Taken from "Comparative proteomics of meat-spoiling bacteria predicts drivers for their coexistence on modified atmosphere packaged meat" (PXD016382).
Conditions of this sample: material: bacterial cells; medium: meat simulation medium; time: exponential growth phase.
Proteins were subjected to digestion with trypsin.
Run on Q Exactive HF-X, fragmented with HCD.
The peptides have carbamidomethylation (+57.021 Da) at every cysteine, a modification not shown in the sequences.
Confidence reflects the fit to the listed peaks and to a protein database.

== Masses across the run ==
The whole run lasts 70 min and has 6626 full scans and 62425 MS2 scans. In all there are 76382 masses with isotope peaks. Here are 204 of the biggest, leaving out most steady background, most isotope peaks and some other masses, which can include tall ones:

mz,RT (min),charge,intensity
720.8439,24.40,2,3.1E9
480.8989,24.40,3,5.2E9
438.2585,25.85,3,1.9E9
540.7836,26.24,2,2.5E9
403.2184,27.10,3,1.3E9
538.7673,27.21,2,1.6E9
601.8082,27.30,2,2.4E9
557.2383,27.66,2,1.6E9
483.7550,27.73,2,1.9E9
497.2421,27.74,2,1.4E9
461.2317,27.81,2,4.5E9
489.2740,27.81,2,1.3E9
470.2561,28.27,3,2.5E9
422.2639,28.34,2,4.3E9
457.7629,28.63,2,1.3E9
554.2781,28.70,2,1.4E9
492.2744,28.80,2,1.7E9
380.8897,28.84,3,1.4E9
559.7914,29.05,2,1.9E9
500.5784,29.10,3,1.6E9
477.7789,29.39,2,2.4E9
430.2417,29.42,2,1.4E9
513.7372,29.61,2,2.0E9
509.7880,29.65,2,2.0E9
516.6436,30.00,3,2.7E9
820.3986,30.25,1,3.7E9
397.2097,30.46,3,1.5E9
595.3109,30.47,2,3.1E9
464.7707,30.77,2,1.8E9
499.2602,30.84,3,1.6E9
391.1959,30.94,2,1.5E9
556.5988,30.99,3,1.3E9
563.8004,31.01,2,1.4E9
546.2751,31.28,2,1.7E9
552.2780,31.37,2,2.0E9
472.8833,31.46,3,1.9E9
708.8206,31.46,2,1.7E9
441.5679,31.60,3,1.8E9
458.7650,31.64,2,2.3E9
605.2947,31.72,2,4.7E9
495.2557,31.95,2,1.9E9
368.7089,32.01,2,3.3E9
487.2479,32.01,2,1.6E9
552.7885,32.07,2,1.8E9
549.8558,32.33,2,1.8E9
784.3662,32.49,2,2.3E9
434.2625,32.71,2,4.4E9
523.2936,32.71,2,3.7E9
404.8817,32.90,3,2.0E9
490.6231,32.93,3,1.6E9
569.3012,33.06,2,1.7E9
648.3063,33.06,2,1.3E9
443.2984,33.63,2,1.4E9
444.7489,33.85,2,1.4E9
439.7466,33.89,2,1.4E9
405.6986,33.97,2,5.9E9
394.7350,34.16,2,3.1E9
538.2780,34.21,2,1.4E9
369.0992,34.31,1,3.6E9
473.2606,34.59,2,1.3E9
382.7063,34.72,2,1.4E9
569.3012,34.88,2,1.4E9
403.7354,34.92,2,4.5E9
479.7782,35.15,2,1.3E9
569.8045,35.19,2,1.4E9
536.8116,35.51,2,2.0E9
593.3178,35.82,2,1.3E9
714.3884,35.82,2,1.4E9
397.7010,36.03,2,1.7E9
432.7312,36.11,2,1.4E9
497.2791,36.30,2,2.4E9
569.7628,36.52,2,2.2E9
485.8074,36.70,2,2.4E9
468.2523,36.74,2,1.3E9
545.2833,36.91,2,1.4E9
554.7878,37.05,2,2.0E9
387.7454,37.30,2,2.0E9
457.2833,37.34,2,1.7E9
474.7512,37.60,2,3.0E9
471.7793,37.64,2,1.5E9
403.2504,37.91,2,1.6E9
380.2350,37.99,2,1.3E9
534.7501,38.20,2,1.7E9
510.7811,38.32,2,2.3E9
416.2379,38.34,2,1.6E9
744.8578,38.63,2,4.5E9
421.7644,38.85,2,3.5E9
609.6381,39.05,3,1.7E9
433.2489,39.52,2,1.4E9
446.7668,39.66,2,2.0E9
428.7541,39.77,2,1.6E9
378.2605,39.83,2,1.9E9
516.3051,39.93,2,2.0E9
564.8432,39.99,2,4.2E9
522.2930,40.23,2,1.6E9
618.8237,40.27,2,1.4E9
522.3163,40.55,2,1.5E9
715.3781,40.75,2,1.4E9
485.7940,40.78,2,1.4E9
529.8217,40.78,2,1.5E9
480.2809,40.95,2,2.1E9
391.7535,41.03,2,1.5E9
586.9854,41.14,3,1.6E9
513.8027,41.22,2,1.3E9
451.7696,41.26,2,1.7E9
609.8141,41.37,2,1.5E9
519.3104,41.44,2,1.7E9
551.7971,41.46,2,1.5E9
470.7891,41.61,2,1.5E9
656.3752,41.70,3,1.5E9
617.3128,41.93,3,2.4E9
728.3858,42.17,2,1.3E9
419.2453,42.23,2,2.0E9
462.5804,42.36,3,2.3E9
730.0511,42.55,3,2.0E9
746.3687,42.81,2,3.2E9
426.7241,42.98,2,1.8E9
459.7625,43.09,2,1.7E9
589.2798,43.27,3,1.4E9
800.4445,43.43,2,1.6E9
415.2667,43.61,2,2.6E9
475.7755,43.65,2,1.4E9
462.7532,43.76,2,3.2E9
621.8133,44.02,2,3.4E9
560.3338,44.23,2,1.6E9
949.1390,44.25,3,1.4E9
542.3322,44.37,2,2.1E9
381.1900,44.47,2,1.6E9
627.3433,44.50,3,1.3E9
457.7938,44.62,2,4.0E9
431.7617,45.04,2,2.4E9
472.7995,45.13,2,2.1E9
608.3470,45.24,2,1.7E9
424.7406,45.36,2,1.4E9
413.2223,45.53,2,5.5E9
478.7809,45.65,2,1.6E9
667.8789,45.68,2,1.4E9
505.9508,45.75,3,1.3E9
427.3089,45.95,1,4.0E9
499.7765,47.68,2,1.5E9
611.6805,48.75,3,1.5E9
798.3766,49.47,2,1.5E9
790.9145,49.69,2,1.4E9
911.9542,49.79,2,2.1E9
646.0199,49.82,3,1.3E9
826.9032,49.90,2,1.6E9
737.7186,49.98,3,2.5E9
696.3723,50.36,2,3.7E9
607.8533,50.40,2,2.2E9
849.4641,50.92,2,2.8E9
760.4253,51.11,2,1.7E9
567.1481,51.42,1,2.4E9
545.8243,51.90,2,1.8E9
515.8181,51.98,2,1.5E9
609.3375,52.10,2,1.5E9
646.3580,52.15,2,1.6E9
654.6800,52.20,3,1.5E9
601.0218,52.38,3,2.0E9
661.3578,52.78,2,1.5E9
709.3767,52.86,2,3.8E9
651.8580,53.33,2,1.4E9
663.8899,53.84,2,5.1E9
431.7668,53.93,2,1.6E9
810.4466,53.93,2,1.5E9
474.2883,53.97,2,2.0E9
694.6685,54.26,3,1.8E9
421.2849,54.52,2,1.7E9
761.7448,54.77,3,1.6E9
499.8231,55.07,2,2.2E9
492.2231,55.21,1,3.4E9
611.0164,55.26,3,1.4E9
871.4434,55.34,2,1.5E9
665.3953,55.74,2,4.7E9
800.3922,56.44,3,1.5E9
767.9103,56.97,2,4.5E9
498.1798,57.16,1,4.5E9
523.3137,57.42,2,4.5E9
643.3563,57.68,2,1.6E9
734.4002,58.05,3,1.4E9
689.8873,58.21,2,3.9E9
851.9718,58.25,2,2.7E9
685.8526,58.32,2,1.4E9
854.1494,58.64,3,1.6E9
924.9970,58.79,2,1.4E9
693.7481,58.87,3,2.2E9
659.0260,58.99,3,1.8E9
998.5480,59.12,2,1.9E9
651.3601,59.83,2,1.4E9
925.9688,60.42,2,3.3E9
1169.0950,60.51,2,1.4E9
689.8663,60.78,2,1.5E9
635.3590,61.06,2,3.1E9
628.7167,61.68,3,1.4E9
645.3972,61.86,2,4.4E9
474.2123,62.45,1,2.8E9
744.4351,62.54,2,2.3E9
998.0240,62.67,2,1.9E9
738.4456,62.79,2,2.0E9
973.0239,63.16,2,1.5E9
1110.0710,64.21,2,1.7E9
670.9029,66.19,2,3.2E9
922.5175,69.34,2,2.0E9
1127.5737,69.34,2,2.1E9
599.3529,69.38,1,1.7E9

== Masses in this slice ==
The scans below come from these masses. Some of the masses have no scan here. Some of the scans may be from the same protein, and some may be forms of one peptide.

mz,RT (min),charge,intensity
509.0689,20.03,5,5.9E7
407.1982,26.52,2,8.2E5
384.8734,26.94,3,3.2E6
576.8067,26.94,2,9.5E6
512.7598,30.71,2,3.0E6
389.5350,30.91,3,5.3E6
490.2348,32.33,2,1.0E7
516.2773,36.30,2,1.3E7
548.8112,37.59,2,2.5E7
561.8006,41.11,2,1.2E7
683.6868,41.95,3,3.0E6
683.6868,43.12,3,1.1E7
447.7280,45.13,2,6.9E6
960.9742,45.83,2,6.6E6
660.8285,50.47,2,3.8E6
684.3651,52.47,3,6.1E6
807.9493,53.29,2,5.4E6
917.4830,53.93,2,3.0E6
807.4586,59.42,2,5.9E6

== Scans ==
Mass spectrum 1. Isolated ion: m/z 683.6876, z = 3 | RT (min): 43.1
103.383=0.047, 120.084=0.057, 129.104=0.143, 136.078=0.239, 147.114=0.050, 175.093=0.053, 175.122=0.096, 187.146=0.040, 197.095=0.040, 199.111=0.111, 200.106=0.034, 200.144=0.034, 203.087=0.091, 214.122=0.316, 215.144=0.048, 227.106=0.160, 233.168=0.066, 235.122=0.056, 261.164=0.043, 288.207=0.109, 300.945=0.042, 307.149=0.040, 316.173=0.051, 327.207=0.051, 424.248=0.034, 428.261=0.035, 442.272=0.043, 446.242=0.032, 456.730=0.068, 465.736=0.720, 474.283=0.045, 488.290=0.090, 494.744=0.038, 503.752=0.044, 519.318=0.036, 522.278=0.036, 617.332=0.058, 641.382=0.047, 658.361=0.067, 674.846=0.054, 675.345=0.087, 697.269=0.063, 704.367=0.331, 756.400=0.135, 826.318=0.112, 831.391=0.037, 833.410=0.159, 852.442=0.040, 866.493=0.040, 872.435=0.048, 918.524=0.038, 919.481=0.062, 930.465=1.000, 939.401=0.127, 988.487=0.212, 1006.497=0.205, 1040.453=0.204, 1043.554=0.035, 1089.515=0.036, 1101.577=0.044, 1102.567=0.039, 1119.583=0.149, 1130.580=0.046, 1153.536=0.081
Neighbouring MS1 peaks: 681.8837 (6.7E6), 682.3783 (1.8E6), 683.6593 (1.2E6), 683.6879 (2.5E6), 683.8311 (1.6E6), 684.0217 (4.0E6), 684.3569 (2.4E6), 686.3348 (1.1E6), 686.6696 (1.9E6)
Marked peaks:
136.078	imm Y
175.122	y1
199.111	int PE-CO
200.106	int AQ
227.106	int PE
288.207	y2
442.272	b4
456.730	y8-H2O 2+
465.736	y8 2+
488.290	y4
494.744	b9-H2O 2+
503.752	b9 2+
522.278	y9 2+
617.332	y5
704.367	y6
756.400	b7
833.410	y7
930.465	y8
988.487	b9-H2O
1006.497	b9
1043.554	y9
1101.577	b10-H2O
1119.583	b10
1130.580	y10
Proposed sequence: KIAEAQDYSLPESEAELR
Estimated confidence: 99%
Runners-up: none found
Source protein: Adenosine deaminase (add, A0AAW9JYD5)

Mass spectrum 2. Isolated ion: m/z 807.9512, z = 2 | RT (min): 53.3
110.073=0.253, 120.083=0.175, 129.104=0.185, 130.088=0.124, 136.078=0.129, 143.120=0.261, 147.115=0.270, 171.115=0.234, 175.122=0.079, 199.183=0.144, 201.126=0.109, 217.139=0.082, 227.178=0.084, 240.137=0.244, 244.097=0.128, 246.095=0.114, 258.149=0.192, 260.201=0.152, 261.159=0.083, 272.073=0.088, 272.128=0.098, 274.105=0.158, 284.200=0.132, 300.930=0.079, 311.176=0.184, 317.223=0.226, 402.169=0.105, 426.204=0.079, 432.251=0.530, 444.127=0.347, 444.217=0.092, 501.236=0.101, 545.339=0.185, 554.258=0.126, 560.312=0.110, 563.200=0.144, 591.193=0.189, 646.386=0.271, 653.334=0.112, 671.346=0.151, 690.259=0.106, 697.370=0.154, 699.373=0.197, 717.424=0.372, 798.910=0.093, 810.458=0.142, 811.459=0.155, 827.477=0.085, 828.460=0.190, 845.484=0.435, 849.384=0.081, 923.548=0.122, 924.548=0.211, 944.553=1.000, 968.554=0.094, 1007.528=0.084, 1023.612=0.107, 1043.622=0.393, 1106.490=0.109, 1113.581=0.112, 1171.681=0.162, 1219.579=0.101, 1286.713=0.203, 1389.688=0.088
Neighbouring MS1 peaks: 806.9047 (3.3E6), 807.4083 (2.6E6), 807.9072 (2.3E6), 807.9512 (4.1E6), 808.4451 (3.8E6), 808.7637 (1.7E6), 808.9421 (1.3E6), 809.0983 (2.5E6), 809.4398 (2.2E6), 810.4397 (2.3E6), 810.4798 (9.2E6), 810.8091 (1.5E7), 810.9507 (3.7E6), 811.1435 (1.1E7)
Marked peaks:
129.104	y1-H2O
130.088	y1-NH3
143.120	a2
147.115	y1
171.115	b2
201.126	int LS
240.137	b3-H2O
244.097	int DQ
258.149	b3
260.201	y2
274.105	int SAD
311.176	b4-H2O
317.223	y3
402.169	int SADQ
426.204	b5-H2O
432.251	y4
444.217	b5
545.339	y5
646.386	y6
653.334	b7-H2O
671.346	b7
717.424	y7
827.477	y8-H2O
828.460	y8-NH3
845.484	y8
944.553	y9
1043.622	y10
1171.681	y11
1286.713	y12
Proposed sequence: GLSADQVVQATLN(deam)GLK
Estimated confidence: 99%
Runners-up: none found
Source protein: Adenosine deaminase (add, A0AAW9JYD5)

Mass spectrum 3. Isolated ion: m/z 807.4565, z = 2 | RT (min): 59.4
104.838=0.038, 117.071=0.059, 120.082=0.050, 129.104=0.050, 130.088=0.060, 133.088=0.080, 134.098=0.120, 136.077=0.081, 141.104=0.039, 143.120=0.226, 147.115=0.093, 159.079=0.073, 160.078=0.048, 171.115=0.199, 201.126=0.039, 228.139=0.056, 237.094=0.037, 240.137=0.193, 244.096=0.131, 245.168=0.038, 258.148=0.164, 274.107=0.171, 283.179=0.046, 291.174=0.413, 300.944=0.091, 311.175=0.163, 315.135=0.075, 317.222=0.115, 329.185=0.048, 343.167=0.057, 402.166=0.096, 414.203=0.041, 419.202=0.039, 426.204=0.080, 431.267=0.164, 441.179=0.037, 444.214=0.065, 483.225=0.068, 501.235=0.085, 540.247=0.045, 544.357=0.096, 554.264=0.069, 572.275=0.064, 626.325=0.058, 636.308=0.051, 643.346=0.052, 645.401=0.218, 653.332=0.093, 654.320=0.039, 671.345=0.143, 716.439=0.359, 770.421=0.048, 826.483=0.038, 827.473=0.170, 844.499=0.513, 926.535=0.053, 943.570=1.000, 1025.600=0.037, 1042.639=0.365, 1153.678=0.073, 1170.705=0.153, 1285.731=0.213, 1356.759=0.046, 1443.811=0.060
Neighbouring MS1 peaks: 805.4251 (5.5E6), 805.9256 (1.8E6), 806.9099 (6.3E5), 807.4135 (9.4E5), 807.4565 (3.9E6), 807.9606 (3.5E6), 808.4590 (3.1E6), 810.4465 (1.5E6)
Relative to scan 2, the neutral mass is about 0.99 Da lighter. The peaks in common include scan 2's b2, b3, b5, b7, y1 and y3. Moved by the same mass: that scan's y4 to 431.267, y5 to 544.357, y6 to 645.401, y7 to 716.439, y8 to 844.499.
Marked peaks:
129.104	y1-H2O
130.088	y1-NH3
143.120	a2
147.115	y1
159.079	int SA
171.115	b2
201.126	int LS
228.139	int QV
240.137	b3-H2O
244.096	int DQ
258.148	b3
274.107	int SAD
311.175	b4-H2O
315.135	int ADQ
317.222	y3
329.185	b4
343.167	int DQV
402.166	int SADQ
414.203	int ADQV
426.204	b5-H2O
431.267	y4
444.214	b5
544.357	y5
554.264	b6-H2O
572.275	b6
643.346	a7
645.401	y6
653.332	b7-H2O
654.320	b7-NH3
671.345	b7
716.439	y7
770.421	b8
826.483	y8-H2O
827.473	y8-NH3
844.499	y8
926.535	y9-NH3
943.570	y9
1042.639	y10
1153.678	y11-NH3
1170.705	y11
1285.731	y12
1356.759	y13
1443.811	y14
Proposed sequence: GLSADQVVQATLNGLK
Estimated confidence: 99%
Runners-up: none found
Source protein: Adenosine deaminase (add, A0AAW9JYD5)

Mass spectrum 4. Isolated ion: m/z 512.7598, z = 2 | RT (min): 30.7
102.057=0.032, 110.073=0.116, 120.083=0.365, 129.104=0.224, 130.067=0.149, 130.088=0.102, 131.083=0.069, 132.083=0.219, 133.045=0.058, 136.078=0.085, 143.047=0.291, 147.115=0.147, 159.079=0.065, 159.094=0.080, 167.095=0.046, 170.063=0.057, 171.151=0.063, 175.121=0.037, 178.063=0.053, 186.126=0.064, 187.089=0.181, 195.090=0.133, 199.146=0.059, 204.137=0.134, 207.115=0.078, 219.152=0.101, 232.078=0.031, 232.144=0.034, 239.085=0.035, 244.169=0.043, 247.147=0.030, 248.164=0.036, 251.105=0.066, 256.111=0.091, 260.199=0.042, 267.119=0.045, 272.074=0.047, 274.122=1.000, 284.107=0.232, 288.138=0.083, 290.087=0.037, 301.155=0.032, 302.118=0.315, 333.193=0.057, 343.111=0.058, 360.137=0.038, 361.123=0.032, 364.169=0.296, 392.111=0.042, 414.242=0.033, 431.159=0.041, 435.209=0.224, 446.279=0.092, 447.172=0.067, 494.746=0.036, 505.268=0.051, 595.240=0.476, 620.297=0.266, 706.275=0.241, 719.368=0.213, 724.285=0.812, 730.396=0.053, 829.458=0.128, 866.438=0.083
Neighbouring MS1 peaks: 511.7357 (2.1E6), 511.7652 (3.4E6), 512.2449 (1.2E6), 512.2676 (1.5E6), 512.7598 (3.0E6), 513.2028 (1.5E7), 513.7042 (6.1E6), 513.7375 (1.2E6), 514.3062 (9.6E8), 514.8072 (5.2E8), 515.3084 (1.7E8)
Marked peaks:
102.057	imm E
120.083	imm F
129.104	y1-H2O
130.088	y1-NH3
131.083	a2
147.115	y1
159.079	b2
248.164	y2
288.138	b3-H2O
505.268	y4
620.297	y5
719.368	y6
866.438	y7
Proposed sequence: ASFVDEQTK
Estimated confidence: 99%
Runners-up: none found
Source protein: Adenosine deaminase (add, A0AAW9JYD5)
Probably mixed in: DWECACGK [z=2] - y2 204.137, b2 302.118, y3 364.169, b3 431.159, y4 435.209, y5 595.240, y6 724.285

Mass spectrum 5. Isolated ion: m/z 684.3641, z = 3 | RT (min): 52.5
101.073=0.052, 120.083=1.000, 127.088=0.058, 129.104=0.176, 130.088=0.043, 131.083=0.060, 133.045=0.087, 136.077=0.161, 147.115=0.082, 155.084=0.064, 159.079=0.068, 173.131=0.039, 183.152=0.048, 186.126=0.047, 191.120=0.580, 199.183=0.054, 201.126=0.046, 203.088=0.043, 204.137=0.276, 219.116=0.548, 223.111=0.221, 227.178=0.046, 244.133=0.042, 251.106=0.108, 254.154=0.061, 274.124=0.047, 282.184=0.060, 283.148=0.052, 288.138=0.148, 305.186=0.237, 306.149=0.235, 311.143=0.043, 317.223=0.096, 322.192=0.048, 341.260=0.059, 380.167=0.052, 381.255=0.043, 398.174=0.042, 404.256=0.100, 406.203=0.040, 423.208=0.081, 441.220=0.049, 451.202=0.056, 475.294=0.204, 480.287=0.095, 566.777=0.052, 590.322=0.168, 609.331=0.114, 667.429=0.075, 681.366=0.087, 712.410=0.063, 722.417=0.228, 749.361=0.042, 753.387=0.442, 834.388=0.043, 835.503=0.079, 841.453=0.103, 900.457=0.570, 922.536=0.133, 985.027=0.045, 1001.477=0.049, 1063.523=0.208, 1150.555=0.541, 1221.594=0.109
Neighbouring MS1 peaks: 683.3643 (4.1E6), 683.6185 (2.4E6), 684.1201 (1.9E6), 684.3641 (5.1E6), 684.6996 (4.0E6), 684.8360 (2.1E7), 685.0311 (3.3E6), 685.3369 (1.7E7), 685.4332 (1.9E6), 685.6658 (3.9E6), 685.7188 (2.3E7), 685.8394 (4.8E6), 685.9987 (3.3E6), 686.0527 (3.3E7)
Marked peaks:
101.073	imm Q
129.104	y1-H2O
130.088	y1-NH3
133.045	imm C(cam)
136.077	imm Y
147.115	y1
186.126	y2-H2O
204.137	y2
317.223	y3
341.260	b3
480.287	y4
609.331	y5
712.410	b7
722.417	y6
835.503	y7
841.453	b8
922.536	y8
1001.477	b9
Proposed sequence: KLVQAGDECQSLLEYIGK
Estimated confidence: 99%
Runners-up: none found
Source protein: Adenosine deaminase (add, A0AAW9JYD5)

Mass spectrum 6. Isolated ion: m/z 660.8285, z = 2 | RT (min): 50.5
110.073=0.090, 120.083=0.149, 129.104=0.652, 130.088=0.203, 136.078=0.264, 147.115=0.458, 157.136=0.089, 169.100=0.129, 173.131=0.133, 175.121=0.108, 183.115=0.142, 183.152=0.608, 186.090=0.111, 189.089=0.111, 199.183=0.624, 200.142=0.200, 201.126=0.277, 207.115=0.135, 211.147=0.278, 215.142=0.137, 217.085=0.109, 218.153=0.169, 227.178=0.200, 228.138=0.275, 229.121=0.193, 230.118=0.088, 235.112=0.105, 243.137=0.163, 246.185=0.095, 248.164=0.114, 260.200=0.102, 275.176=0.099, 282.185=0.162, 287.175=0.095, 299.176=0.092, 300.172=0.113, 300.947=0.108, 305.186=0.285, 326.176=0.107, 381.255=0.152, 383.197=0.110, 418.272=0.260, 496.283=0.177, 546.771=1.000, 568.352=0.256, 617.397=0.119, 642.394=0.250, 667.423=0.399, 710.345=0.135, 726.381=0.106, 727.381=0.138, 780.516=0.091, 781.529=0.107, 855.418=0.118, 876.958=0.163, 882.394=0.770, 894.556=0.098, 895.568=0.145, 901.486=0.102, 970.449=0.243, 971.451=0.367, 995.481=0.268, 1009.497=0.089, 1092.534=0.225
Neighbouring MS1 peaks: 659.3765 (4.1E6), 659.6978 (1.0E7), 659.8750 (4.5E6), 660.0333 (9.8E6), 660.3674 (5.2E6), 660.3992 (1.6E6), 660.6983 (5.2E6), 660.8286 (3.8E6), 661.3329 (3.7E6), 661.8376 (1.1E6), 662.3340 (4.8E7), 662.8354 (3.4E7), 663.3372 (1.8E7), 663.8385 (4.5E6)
Marked peaks:
120.083	imm F
129.104	y1-H2O
130.088	y1-NH3
147.115	y1
200.142	y2-H2O
201.126	a2
218.153	y2
229.121	b2
326.176	b3
383.197	int DPLG
496.283	b5
546.771	y10 2+
710.345	y6
882.394	y8
995.481	y9
1092.534	y10
Proposed sequence: LDPLGDFSEEAK
Estimated confidence: 99%
Runners-up: none found
Source protein: Tetratricopeptide repeat protein (RAK27_08780, A0AAW9K3E3)

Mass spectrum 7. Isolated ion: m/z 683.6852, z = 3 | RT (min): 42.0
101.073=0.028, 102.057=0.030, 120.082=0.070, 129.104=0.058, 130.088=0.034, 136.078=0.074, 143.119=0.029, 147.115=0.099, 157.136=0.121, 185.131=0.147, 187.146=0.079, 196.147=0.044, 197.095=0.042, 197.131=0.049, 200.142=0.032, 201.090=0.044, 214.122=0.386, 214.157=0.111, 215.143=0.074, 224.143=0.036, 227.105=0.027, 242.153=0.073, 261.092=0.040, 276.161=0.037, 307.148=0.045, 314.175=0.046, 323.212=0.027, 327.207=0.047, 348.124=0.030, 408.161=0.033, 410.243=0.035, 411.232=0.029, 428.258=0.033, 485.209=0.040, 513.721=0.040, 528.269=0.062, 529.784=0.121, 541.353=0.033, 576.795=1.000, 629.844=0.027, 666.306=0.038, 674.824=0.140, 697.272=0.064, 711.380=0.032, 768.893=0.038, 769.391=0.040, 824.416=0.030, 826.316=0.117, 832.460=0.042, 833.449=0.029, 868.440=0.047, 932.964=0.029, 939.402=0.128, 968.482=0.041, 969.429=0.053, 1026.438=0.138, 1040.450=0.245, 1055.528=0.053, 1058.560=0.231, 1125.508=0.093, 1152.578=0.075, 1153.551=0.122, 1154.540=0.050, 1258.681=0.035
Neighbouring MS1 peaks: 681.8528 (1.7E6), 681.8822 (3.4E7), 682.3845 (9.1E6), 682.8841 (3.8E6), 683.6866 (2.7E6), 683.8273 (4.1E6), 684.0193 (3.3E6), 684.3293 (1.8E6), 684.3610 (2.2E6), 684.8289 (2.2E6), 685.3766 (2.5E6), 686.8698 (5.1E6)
Marked peaks:
101.073	imm Q
102.057	imm E
129.104	y1-H2O
130.088	y1-NH3
136.078	imm Y
147.115	y1
157.136	a2
185.131	b2
200.142	y3-NH3 2+
314.175	b3
529.784	y9 2+
629.844	y11 2+
711.380	y12 2+
768.893	y13 2+
769.391	y13 2+ iso1
832.460	y7
868.440	y15 2+
932.964	y16 2+
968.482	y17 2+
1058.560	y9
1258.681	y11
Proposed sequence: IAEAQDYSLPESEAELRK
Estimated confidence: 99%
Runners-up: none found
Source protein: Adenosine deaminase (add, A0AAW9JYD5)
Probably mixed in: VNITLECTECK [z=2] - b2 214.122, y2 307.148, b3 327.207, b4 428.258, y5 697.272, y6 826.316, y7 939.402, y8 1040.450

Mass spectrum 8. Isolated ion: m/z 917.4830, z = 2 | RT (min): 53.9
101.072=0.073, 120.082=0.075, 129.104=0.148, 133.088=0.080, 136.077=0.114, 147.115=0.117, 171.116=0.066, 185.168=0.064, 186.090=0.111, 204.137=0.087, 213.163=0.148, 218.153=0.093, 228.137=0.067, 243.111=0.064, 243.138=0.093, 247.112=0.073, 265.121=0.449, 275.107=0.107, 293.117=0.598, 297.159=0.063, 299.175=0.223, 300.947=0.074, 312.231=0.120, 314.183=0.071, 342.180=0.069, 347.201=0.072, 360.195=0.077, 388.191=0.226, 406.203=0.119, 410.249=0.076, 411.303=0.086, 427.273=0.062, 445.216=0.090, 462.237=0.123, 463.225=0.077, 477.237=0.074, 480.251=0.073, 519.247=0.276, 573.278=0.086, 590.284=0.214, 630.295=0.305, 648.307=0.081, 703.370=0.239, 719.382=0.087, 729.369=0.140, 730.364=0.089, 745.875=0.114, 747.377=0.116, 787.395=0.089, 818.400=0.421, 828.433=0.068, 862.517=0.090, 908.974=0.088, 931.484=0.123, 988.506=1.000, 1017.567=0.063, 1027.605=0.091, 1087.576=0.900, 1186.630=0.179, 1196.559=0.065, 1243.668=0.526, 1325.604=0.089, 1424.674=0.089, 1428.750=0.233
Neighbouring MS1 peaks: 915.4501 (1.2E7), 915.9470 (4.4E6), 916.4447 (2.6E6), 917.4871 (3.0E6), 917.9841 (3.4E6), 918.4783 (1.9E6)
Marked peaks:
101.072	imm Q
129.104	y1-H2O
136.077	imm Y
147.115	y1
171.116	int LG
186.090	int GQ
218.153	y2
243.111	int GQG
265.121	a2
275.107	b2-H2O
293.117	b2
299.175	int LGQ
342.180	int GQGV
347.201	y3
388.191	b3-H2O
406.203	b3
445.216	b4-H2O
462.237	int YLGQ
463.225	b4
519.247	y5
573.278	b5-H2O
590.284	y6
630.295	b6-H2O
648.307	b6
703.370	y7
719.382	a7
729.369	b7-H2O
747.377	b7
818.400	y8
828.433	b8-H2O
931.484	y9
988.506	y10
1087.576	y11
1243.668	y13
1428.750	y15
Proposed sequence: EYLGQGVVGIDLAGDEAK
Estimated confidence: 90%
Runners-up: none found
Source protein: Adenosine deaminase (add, A0AAW9JYD5)

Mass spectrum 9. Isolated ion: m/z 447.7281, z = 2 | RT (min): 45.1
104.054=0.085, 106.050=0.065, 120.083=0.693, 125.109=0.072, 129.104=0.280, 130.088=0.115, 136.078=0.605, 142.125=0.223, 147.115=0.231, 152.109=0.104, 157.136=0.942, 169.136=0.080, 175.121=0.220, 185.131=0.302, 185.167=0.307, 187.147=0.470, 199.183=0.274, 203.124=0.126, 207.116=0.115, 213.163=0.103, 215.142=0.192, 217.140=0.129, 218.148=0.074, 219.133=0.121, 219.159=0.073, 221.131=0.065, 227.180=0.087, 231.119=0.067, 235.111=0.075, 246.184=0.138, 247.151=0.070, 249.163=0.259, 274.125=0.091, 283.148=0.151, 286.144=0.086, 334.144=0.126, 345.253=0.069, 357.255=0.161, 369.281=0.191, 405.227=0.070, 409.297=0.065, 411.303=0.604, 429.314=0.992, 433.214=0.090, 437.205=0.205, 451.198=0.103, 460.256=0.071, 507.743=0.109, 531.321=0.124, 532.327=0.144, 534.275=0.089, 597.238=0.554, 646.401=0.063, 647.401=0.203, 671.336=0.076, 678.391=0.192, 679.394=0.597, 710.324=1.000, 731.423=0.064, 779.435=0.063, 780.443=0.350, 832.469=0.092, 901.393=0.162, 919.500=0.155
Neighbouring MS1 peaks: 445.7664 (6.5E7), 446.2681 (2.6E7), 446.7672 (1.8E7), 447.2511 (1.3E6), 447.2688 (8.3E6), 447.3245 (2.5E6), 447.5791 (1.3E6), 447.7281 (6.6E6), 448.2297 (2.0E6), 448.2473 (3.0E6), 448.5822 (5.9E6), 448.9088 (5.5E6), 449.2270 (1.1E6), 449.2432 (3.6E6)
Marked peaks:
104.054	imm M
157.136	a2
175.121	y1
185.131	b2
437.205	y3
597.238	y4
710.324	y5
Proposed sequence: AILCMMR
Estimated confidence: 95%
Runners-up: none found
Source protein: Adenosine deaminase (add, A0AAW9JYD5)
Probably mixed in: LYFSTDMKPIK [z=3] - y1 147.115, y3 357.255, y6 731.423, y7 832.469, y8 919.500

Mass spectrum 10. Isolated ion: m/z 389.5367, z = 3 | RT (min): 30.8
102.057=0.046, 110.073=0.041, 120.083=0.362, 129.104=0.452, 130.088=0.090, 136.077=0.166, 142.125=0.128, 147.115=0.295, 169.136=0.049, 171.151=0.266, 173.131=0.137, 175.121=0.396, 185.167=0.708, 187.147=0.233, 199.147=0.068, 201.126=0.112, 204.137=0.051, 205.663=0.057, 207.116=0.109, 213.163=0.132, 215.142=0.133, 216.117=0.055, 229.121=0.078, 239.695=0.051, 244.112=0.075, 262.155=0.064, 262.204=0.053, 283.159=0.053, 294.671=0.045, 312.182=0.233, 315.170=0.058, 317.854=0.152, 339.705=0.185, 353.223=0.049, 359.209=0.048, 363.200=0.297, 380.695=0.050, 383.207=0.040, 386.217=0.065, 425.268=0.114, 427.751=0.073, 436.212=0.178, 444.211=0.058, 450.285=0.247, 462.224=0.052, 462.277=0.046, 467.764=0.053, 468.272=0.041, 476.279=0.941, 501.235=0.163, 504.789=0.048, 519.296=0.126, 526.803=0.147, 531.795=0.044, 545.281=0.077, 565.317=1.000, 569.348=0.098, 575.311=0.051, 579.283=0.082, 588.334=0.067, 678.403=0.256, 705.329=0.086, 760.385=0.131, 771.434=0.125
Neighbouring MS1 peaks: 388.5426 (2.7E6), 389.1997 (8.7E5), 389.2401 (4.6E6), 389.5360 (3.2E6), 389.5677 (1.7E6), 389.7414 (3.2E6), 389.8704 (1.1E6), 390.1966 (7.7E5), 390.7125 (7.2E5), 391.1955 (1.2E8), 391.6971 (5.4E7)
Marked peaks:
102.057	imm E
120.083	imm F
175.121	y1
262.155	y2
315.170	b3
363.200	y3
462.277	y4
501.235	b5
519.296	y5
705.329	b7
Proposed sequence: KGEADFGVTSR
Estimated confidence: 99%
Runners-up: none found
Source protein: Adenosine deaminase (add, A0AAW9JYD5)

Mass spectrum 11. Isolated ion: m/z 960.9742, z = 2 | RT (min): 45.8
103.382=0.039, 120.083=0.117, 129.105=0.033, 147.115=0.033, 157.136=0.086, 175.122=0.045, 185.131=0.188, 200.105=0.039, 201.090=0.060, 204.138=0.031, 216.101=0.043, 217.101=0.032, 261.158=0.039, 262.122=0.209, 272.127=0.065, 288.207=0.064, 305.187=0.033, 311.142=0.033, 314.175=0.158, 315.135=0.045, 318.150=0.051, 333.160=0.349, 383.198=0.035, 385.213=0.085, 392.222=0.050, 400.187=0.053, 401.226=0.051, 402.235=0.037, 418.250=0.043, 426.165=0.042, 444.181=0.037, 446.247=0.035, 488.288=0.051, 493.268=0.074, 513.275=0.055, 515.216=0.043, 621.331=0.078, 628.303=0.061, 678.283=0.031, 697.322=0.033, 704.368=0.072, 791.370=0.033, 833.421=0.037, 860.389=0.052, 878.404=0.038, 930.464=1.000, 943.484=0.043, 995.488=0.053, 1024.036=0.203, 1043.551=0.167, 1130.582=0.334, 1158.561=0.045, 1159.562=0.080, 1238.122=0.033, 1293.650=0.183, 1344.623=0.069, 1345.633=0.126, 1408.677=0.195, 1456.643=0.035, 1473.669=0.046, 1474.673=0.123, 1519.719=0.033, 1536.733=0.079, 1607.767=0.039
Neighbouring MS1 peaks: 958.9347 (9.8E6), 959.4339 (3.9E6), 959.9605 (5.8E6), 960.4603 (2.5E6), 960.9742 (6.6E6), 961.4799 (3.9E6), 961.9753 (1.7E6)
Relative to scan 7, the neutral mass is about 128.10 Da lighter. Recurring here: that scan's b2 and b3. Shifted by that mass: that scan's y7 to 704.368 (y6 here), y9 to 930.464 (y8 here), y11 to 1130.582 (y10 here).
Marked peaks:
157.136	a2
175.122	y1
185.131	b2
200.105	int AQ
201.090	int AE
272.127	int AEA
288.207	y2
314.175	b3
315.135	int AQD
385.213	b4
400.187	int AEAQ
444.181	int EAQD
488.288	y4
513.275	b5
628.303	b6
704.368	y6
791.370	b7
860.389	b8-H2O
878.404	b8
930.464	y8
1043.551	y9
1130.582	y10
1293.650	y11
1408.677	y12
1519.719	y13-NH3
1536.733	y13
1607.767	y14
Proposed sequence: IAEAQDYSLPESEAELR
Estimated confidence: 99%
Runners-up: none found
Source protein: Adenosine deaminase (add, A0AAW9JYD5)

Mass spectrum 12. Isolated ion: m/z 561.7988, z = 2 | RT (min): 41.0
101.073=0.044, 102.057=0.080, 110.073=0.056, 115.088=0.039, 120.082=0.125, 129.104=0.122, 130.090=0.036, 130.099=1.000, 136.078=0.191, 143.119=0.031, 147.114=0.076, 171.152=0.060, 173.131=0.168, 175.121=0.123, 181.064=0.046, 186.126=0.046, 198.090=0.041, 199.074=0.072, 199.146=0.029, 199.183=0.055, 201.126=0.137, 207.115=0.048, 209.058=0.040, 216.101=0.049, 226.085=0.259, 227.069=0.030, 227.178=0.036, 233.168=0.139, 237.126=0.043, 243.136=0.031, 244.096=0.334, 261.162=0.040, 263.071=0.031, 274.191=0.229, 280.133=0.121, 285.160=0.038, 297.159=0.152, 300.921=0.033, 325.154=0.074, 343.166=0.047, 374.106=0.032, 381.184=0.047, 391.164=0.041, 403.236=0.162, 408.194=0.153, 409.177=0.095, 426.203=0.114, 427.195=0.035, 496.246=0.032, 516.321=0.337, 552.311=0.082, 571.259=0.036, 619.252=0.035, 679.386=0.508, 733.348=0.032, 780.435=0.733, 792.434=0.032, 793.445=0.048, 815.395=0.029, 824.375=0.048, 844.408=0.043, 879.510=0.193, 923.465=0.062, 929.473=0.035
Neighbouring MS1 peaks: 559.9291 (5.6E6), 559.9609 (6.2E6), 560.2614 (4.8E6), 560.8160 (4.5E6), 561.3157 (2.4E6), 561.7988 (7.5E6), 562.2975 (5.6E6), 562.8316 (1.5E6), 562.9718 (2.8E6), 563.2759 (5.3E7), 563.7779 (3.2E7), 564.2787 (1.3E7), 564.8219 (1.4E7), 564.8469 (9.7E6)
Marked peaks:
102.057	a1
136.078	imm Y
173.131	int VT-CO
175.121	y1
201.126	int VT
216.101	a2
226.085	b2-H2O
227.069	b2-NH3
243.136	int IE
244.096	b2
274.191	y2
325.154	b3-H2O
343.166	b3
403.236	y3
426.203	b4-H2O
516.321	y4
679.386	y5
780.435	y6
879.510	y7
Proposed sequence: ENVTYIEVR
Estimated confidence: 99%
Runners-up: none found
Source protein: Adenosine deaminase (add, A0AAW9JYD5)

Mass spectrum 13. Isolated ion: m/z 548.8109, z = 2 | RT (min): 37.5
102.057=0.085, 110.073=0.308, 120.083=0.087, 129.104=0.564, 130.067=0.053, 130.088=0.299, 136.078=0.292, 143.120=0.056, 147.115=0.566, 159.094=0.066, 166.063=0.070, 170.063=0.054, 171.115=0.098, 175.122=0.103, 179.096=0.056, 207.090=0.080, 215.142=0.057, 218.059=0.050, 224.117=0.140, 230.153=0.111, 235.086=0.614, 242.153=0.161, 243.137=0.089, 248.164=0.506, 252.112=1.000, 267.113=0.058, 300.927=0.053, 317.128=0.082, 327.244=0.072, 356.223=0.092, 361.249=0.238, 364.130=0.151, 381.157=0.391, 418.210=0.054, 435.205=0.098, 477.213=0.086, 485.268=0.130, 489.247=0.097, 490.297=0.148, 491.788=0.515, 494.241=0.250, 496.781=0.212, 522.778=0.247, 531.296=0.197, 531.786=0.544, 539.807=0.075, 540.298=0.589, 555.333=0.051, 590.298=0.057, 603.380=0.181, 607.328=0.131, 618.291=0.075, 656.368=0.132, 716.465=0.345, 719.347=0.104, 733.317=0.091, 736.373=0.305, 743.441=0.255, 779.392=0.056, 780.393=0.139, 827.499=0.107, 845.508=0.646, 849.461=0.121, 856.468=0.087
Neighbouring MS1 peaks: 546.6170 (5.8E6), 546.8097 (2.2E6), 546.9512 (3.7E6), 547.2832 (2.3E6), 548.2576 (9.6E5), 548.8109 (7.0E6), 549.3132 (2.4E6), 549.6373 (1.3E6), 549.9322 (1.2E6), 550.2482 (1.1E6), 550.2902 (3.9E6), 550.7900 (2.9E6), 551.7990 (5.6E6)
Marked peaks:
102.057	imm E
110.073	imm H
129.104	y1-H2O
130.088	y1-NH3
147.115	y1
215.142	int LT
224.117	a2
230.153	y2-H2O
235.086	b2-NH3
243.137	int EI
248.164	y2
252.112	b2
267.113	int HE
356.223	int EII
361.249	y3
364.130	b3-NH3
381.157	b3
477.213	b4-NH3
485.268	int EIIE
490.297	y4
491.788	y8 2+
494.241	b4
539.807	prec-H2O 2+
540.298	prec-NH3 2+
590.298	b5-NH3
603.380	y5
607.328	b5
716.465	y6
719.347	b6-NH3
736.373	b6
827.499	y7-H2O
845.508	y7
849.461	b7
Proposed sequence: NHEIIELTK
Estimated confidence: 99%
Runners-up: none found
Source protein: Adenosine deaminase (add, A0AAW9JYD5)

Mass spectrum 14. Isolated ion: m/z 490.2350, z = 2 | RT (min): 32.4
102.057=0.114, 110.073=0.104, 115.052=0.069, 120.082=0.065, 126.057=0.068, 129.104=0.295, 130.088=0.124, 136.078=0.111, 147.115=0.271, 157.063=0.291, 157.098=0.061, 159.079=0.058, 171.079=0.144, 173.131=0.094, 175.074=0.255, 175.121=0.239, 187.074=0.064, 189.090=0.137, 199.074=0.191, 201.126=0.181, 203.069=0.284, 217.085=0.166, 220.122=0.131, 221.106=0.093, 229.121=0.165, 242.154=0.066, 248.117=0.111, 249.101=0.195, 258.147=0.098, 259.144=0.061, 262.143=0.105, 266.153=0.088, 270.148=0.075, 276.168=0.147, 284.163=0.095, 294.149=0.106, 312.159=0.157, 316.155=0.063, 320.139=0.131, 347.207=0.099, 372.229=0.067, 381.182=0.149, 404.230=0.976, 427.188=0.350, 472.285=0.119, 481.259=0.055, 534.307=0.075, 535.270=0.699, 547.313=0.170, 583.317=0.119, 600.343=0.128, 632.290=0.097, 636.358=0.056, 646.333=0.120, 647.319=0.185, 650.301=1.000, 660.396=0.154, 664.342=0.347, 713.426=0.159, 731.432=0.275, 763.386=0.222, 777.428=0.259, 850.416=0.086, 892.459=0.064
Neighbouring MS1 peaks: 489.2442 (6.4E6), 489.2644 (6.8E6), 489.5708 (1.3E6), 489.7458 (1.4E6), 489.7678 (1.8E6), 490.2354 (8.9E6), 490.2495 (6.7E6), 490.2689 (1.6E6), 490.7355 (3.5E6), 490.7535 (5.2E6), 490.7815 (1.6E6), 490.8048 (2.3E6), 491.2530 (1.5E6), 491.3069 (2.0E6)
Marked peaks:
102.057	a1
173.131	int SI-CO
175.121	y1
189.090	a2
199.074	b2-H2O
201.126	int SI
217.085	b2
229.121	int ID
259.144	y2-NH3
276.168	y2
312.159	b3-H2O
316.155	int SID
347.207	y3
404.230	y4
427.188	b4-H2O
535.270	y5
632.290	y6-H2O
650.301	y6
763.386	y7
850.416	y8
Proposed sequence: ESIDMGATR
Estimated confidence: 99%
Runners-up: none found
Source protein: Adenosine deaminase (add, A0AAW9JYD5)

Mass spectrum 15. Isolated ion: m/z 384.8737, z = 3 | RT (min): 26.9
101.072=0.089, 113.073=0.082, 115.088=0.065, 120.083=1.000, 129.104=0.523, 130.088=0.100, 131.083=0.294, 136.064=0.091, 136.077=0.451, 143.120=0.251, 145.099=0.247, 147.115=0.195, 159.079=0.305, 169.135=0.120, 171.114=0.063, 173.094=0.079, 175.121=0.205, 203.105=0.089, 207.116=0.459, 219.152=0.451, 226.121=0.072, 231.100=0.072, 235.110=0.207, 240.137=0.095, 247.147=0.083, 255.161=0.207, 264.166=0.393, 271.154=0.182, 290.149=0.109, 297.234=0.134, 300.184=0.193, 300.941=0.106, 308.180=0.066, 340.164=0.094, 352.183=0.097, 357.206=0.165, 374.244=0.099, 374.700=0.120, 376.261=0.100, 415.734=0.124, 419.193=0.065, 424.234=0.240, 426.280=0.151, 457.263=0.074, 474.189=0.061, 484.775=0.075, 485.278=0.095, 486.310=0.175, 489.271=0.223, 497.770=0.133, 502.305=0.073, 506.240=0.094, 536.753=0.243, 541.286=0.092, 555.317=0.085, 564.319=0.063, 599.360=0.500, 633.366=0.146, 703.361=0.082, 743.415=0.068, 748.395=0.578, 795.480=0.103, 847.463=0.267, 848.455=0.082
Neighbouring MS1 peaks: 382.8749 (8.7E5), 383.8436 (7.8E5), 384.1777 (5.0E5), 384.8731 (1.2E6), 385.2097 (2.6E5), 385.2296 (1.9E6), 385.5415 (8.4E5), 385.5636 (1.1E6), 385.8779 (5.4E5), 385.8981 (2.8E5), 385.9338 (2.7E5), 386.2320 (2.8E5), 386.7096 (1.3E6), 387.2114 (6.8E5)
Against scan 4, this peptide measures about 128.09 Da heavier. Recurring here: scan 4's b2 and y1. Shifted by that mass: that scan's y2 to 376.261 (y3 here), y4 to 633.366 (y5 here), y5 to 748.395 (y6 here), y6 to 847.463 (y7 here).
Marked peaks:
101.072	imm Q
120.083	imm F
129.104	y1-H2O
130.088	y1-NH3
131.083	a2
147.115	y1
159.079	b2
308.180	y5-H2O 2+
374.700	y6 2+
376.261	y3
424.234	y7 2+
474.189	int DEQT
486.310	y4-H2O
497.770	y8 2+
541.286	y9 2+
633.366	y5
748.395	y6
847.463	y7
Proposed sequence: ASFVDEQTKK
Estimated confidence: 99%
Runners-up: none found
Source protein: Adenosine deaminase (add, A0AAW9JYD5)
Probably mixed in: TEKPVPQNLK [z=3] - b2 231.100, y3 374.244, y4 502.305, b5 555.317, y5 599.360, y7 795.480

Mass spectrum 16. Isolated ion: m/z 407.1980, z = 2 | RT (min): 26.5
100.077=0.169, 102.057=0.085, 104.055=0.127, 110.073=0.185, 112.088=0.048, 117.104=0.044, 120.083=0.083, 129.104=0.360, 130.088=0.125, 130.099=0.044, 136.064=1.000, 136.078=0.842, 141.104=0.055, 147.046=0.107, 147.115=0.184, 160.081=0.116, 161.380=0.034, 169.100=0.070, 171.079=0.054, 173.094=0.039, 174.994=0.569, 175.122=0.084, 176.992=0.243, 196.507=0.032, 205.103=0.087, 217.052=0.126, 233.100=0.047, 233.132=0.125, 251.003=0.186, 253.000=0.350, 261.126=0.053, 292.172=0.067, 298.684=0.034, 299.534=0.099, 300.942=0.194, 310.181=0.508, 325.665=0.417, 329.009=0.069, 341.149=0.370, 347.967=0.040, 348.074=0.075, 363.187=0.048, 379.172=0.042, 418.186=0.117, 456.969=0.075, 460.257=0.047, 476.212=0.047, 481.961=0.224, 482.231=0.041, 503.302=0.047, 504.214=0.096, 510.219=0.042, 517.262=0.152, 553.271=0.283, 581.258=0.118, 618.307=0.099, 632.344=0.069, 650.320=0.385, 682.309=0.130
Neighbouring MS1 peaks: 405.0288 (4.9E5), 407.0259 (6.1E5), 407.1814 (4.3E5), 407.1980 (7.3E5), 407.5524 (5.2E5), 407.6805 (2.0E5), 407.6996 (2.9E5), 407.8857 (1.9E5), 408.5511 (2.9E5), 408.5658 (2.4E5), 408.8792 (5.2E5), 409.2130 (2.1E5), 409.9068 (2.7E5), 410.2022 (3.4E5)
Marked peaks:
129.104	y1-H2O
130.088	y1-NH3
136.078	imm Y
147.115	y1
233.132	a2
261.126	b2
310.181	y2
325.665	y6 2+
341.149	int PAGD
482.231	y4
504.214	b5
553.271	y5
650.320	y6
Proposed sequence: YPAGDYK
Estimated confidence: 98%
Runners-up: none found
Source protein: Adenosine deaminase (add, A0AAW9JYD5)

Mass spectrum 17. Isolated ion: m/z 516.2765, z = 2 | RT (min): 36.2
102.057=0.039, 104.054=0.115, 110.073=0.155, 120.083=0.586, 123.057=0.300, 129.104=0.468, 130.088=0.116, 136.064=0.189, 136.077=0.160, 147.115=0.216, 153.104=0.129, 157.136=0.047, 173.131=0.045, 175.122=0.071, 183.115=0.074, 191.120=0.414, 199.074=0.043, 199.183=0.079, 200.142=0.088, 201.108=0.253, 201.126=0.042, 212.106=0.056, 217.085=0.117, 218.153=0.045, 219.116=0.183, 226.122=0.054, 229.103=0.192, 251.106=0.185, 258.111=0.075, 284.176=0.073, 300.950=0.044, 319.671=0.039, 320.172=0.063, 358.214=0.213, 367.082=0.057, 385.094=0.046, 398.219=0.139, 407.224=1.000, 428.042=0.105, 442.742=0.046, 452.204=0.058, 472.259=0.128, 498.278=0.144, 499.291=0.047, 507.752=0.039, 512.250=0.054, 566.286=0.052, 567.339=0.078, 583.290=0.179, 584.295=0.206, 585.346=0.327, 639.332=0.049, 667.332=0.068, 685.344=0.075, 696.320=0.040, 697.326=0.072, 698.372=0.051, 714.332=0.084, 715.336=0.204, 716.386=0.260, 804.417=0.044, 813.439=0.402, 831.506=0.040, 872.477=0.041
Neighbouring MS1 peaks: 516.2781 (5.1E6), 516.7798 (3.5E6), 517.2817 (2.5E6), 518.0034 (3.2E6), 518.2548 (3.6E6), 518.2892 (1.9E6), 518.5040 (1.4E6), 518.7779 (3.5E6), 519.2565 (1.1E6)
Marked peaks:
104.054	imm M
110.073	imm H
120.083	imm F
129.104	y1-H2O
130.088	y1-NH3
147.115	y1
173.131	int LS-CO
183.115	int LS-H2O
191.120	a2
201.108	int PM-CO
201.126	int LS
219.116	b2
229.103	int PM
284.176	y2
398.219	y7-H2O 2+
407.224	y7 2+
442.742	y8 2+
472.259	y4
585.346	y5
667.332	int PMLSTH
698.372	y6-H2O
716.386	y6
813.439	y7
Proposed sequence: FAPMLSTHK
Estimated confidence: 99%
Runners-up: none found
Source protein: Adenosine deaminase (add, A0AAW9JYD5)

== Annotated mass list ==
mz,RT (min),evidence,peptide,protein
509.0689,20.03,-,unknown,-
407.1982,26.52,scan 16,YPAGDYK,add
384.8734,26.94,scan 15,ASFVDEQTKK,add
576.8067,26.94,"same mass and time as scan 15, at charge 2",ASFVDEQTKK,add
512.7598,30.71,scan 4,ASFVDEQTK,add
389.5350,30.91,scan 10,KGEADFGVTSR,add
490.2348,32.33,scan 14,ESIDMGATR,add
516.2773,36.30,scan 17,FAPMLSTHK,add
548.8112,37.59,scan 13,NHEIIELTK,add
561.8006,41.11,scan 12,ENVTYIEVR,add
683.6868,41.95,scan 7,IAEAQDYSLPESEAELRK,add
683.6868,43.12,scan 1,KIAEAQDYSLPESEAELR,add
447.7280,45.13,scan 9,AILCMMR,add
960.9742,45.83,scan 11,IAEAQDYSLPESEAELR,add
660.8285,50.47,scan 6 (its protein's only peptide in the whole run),LDPLGDFSEEAK,Tetratricopeptide repeat protein (A0AAW9K3E3) (rests on one peptide)
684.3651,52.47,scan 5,KLVQAGDECQSLLEYIGK,add
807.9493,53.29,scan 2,GLSADQVVQATLN(deam)GLK,add
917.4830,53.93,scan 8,EYLGQGVVGIDLAGDEAK,add
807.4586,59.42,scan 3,GLSADQVVQATLNGLK,add

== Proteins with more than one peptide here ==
- Scans 1, 2, 3, 4, 5, 7, 8, 9, 10, 11, 12, 13, 14, 15, 16 and 17: 15 peptides of Adenosine deaminase (add, A0AAW9JYD5). These scans cover residues 30-65, 93-144, 151-184, 212-220 and 317-326 of its 340 residues.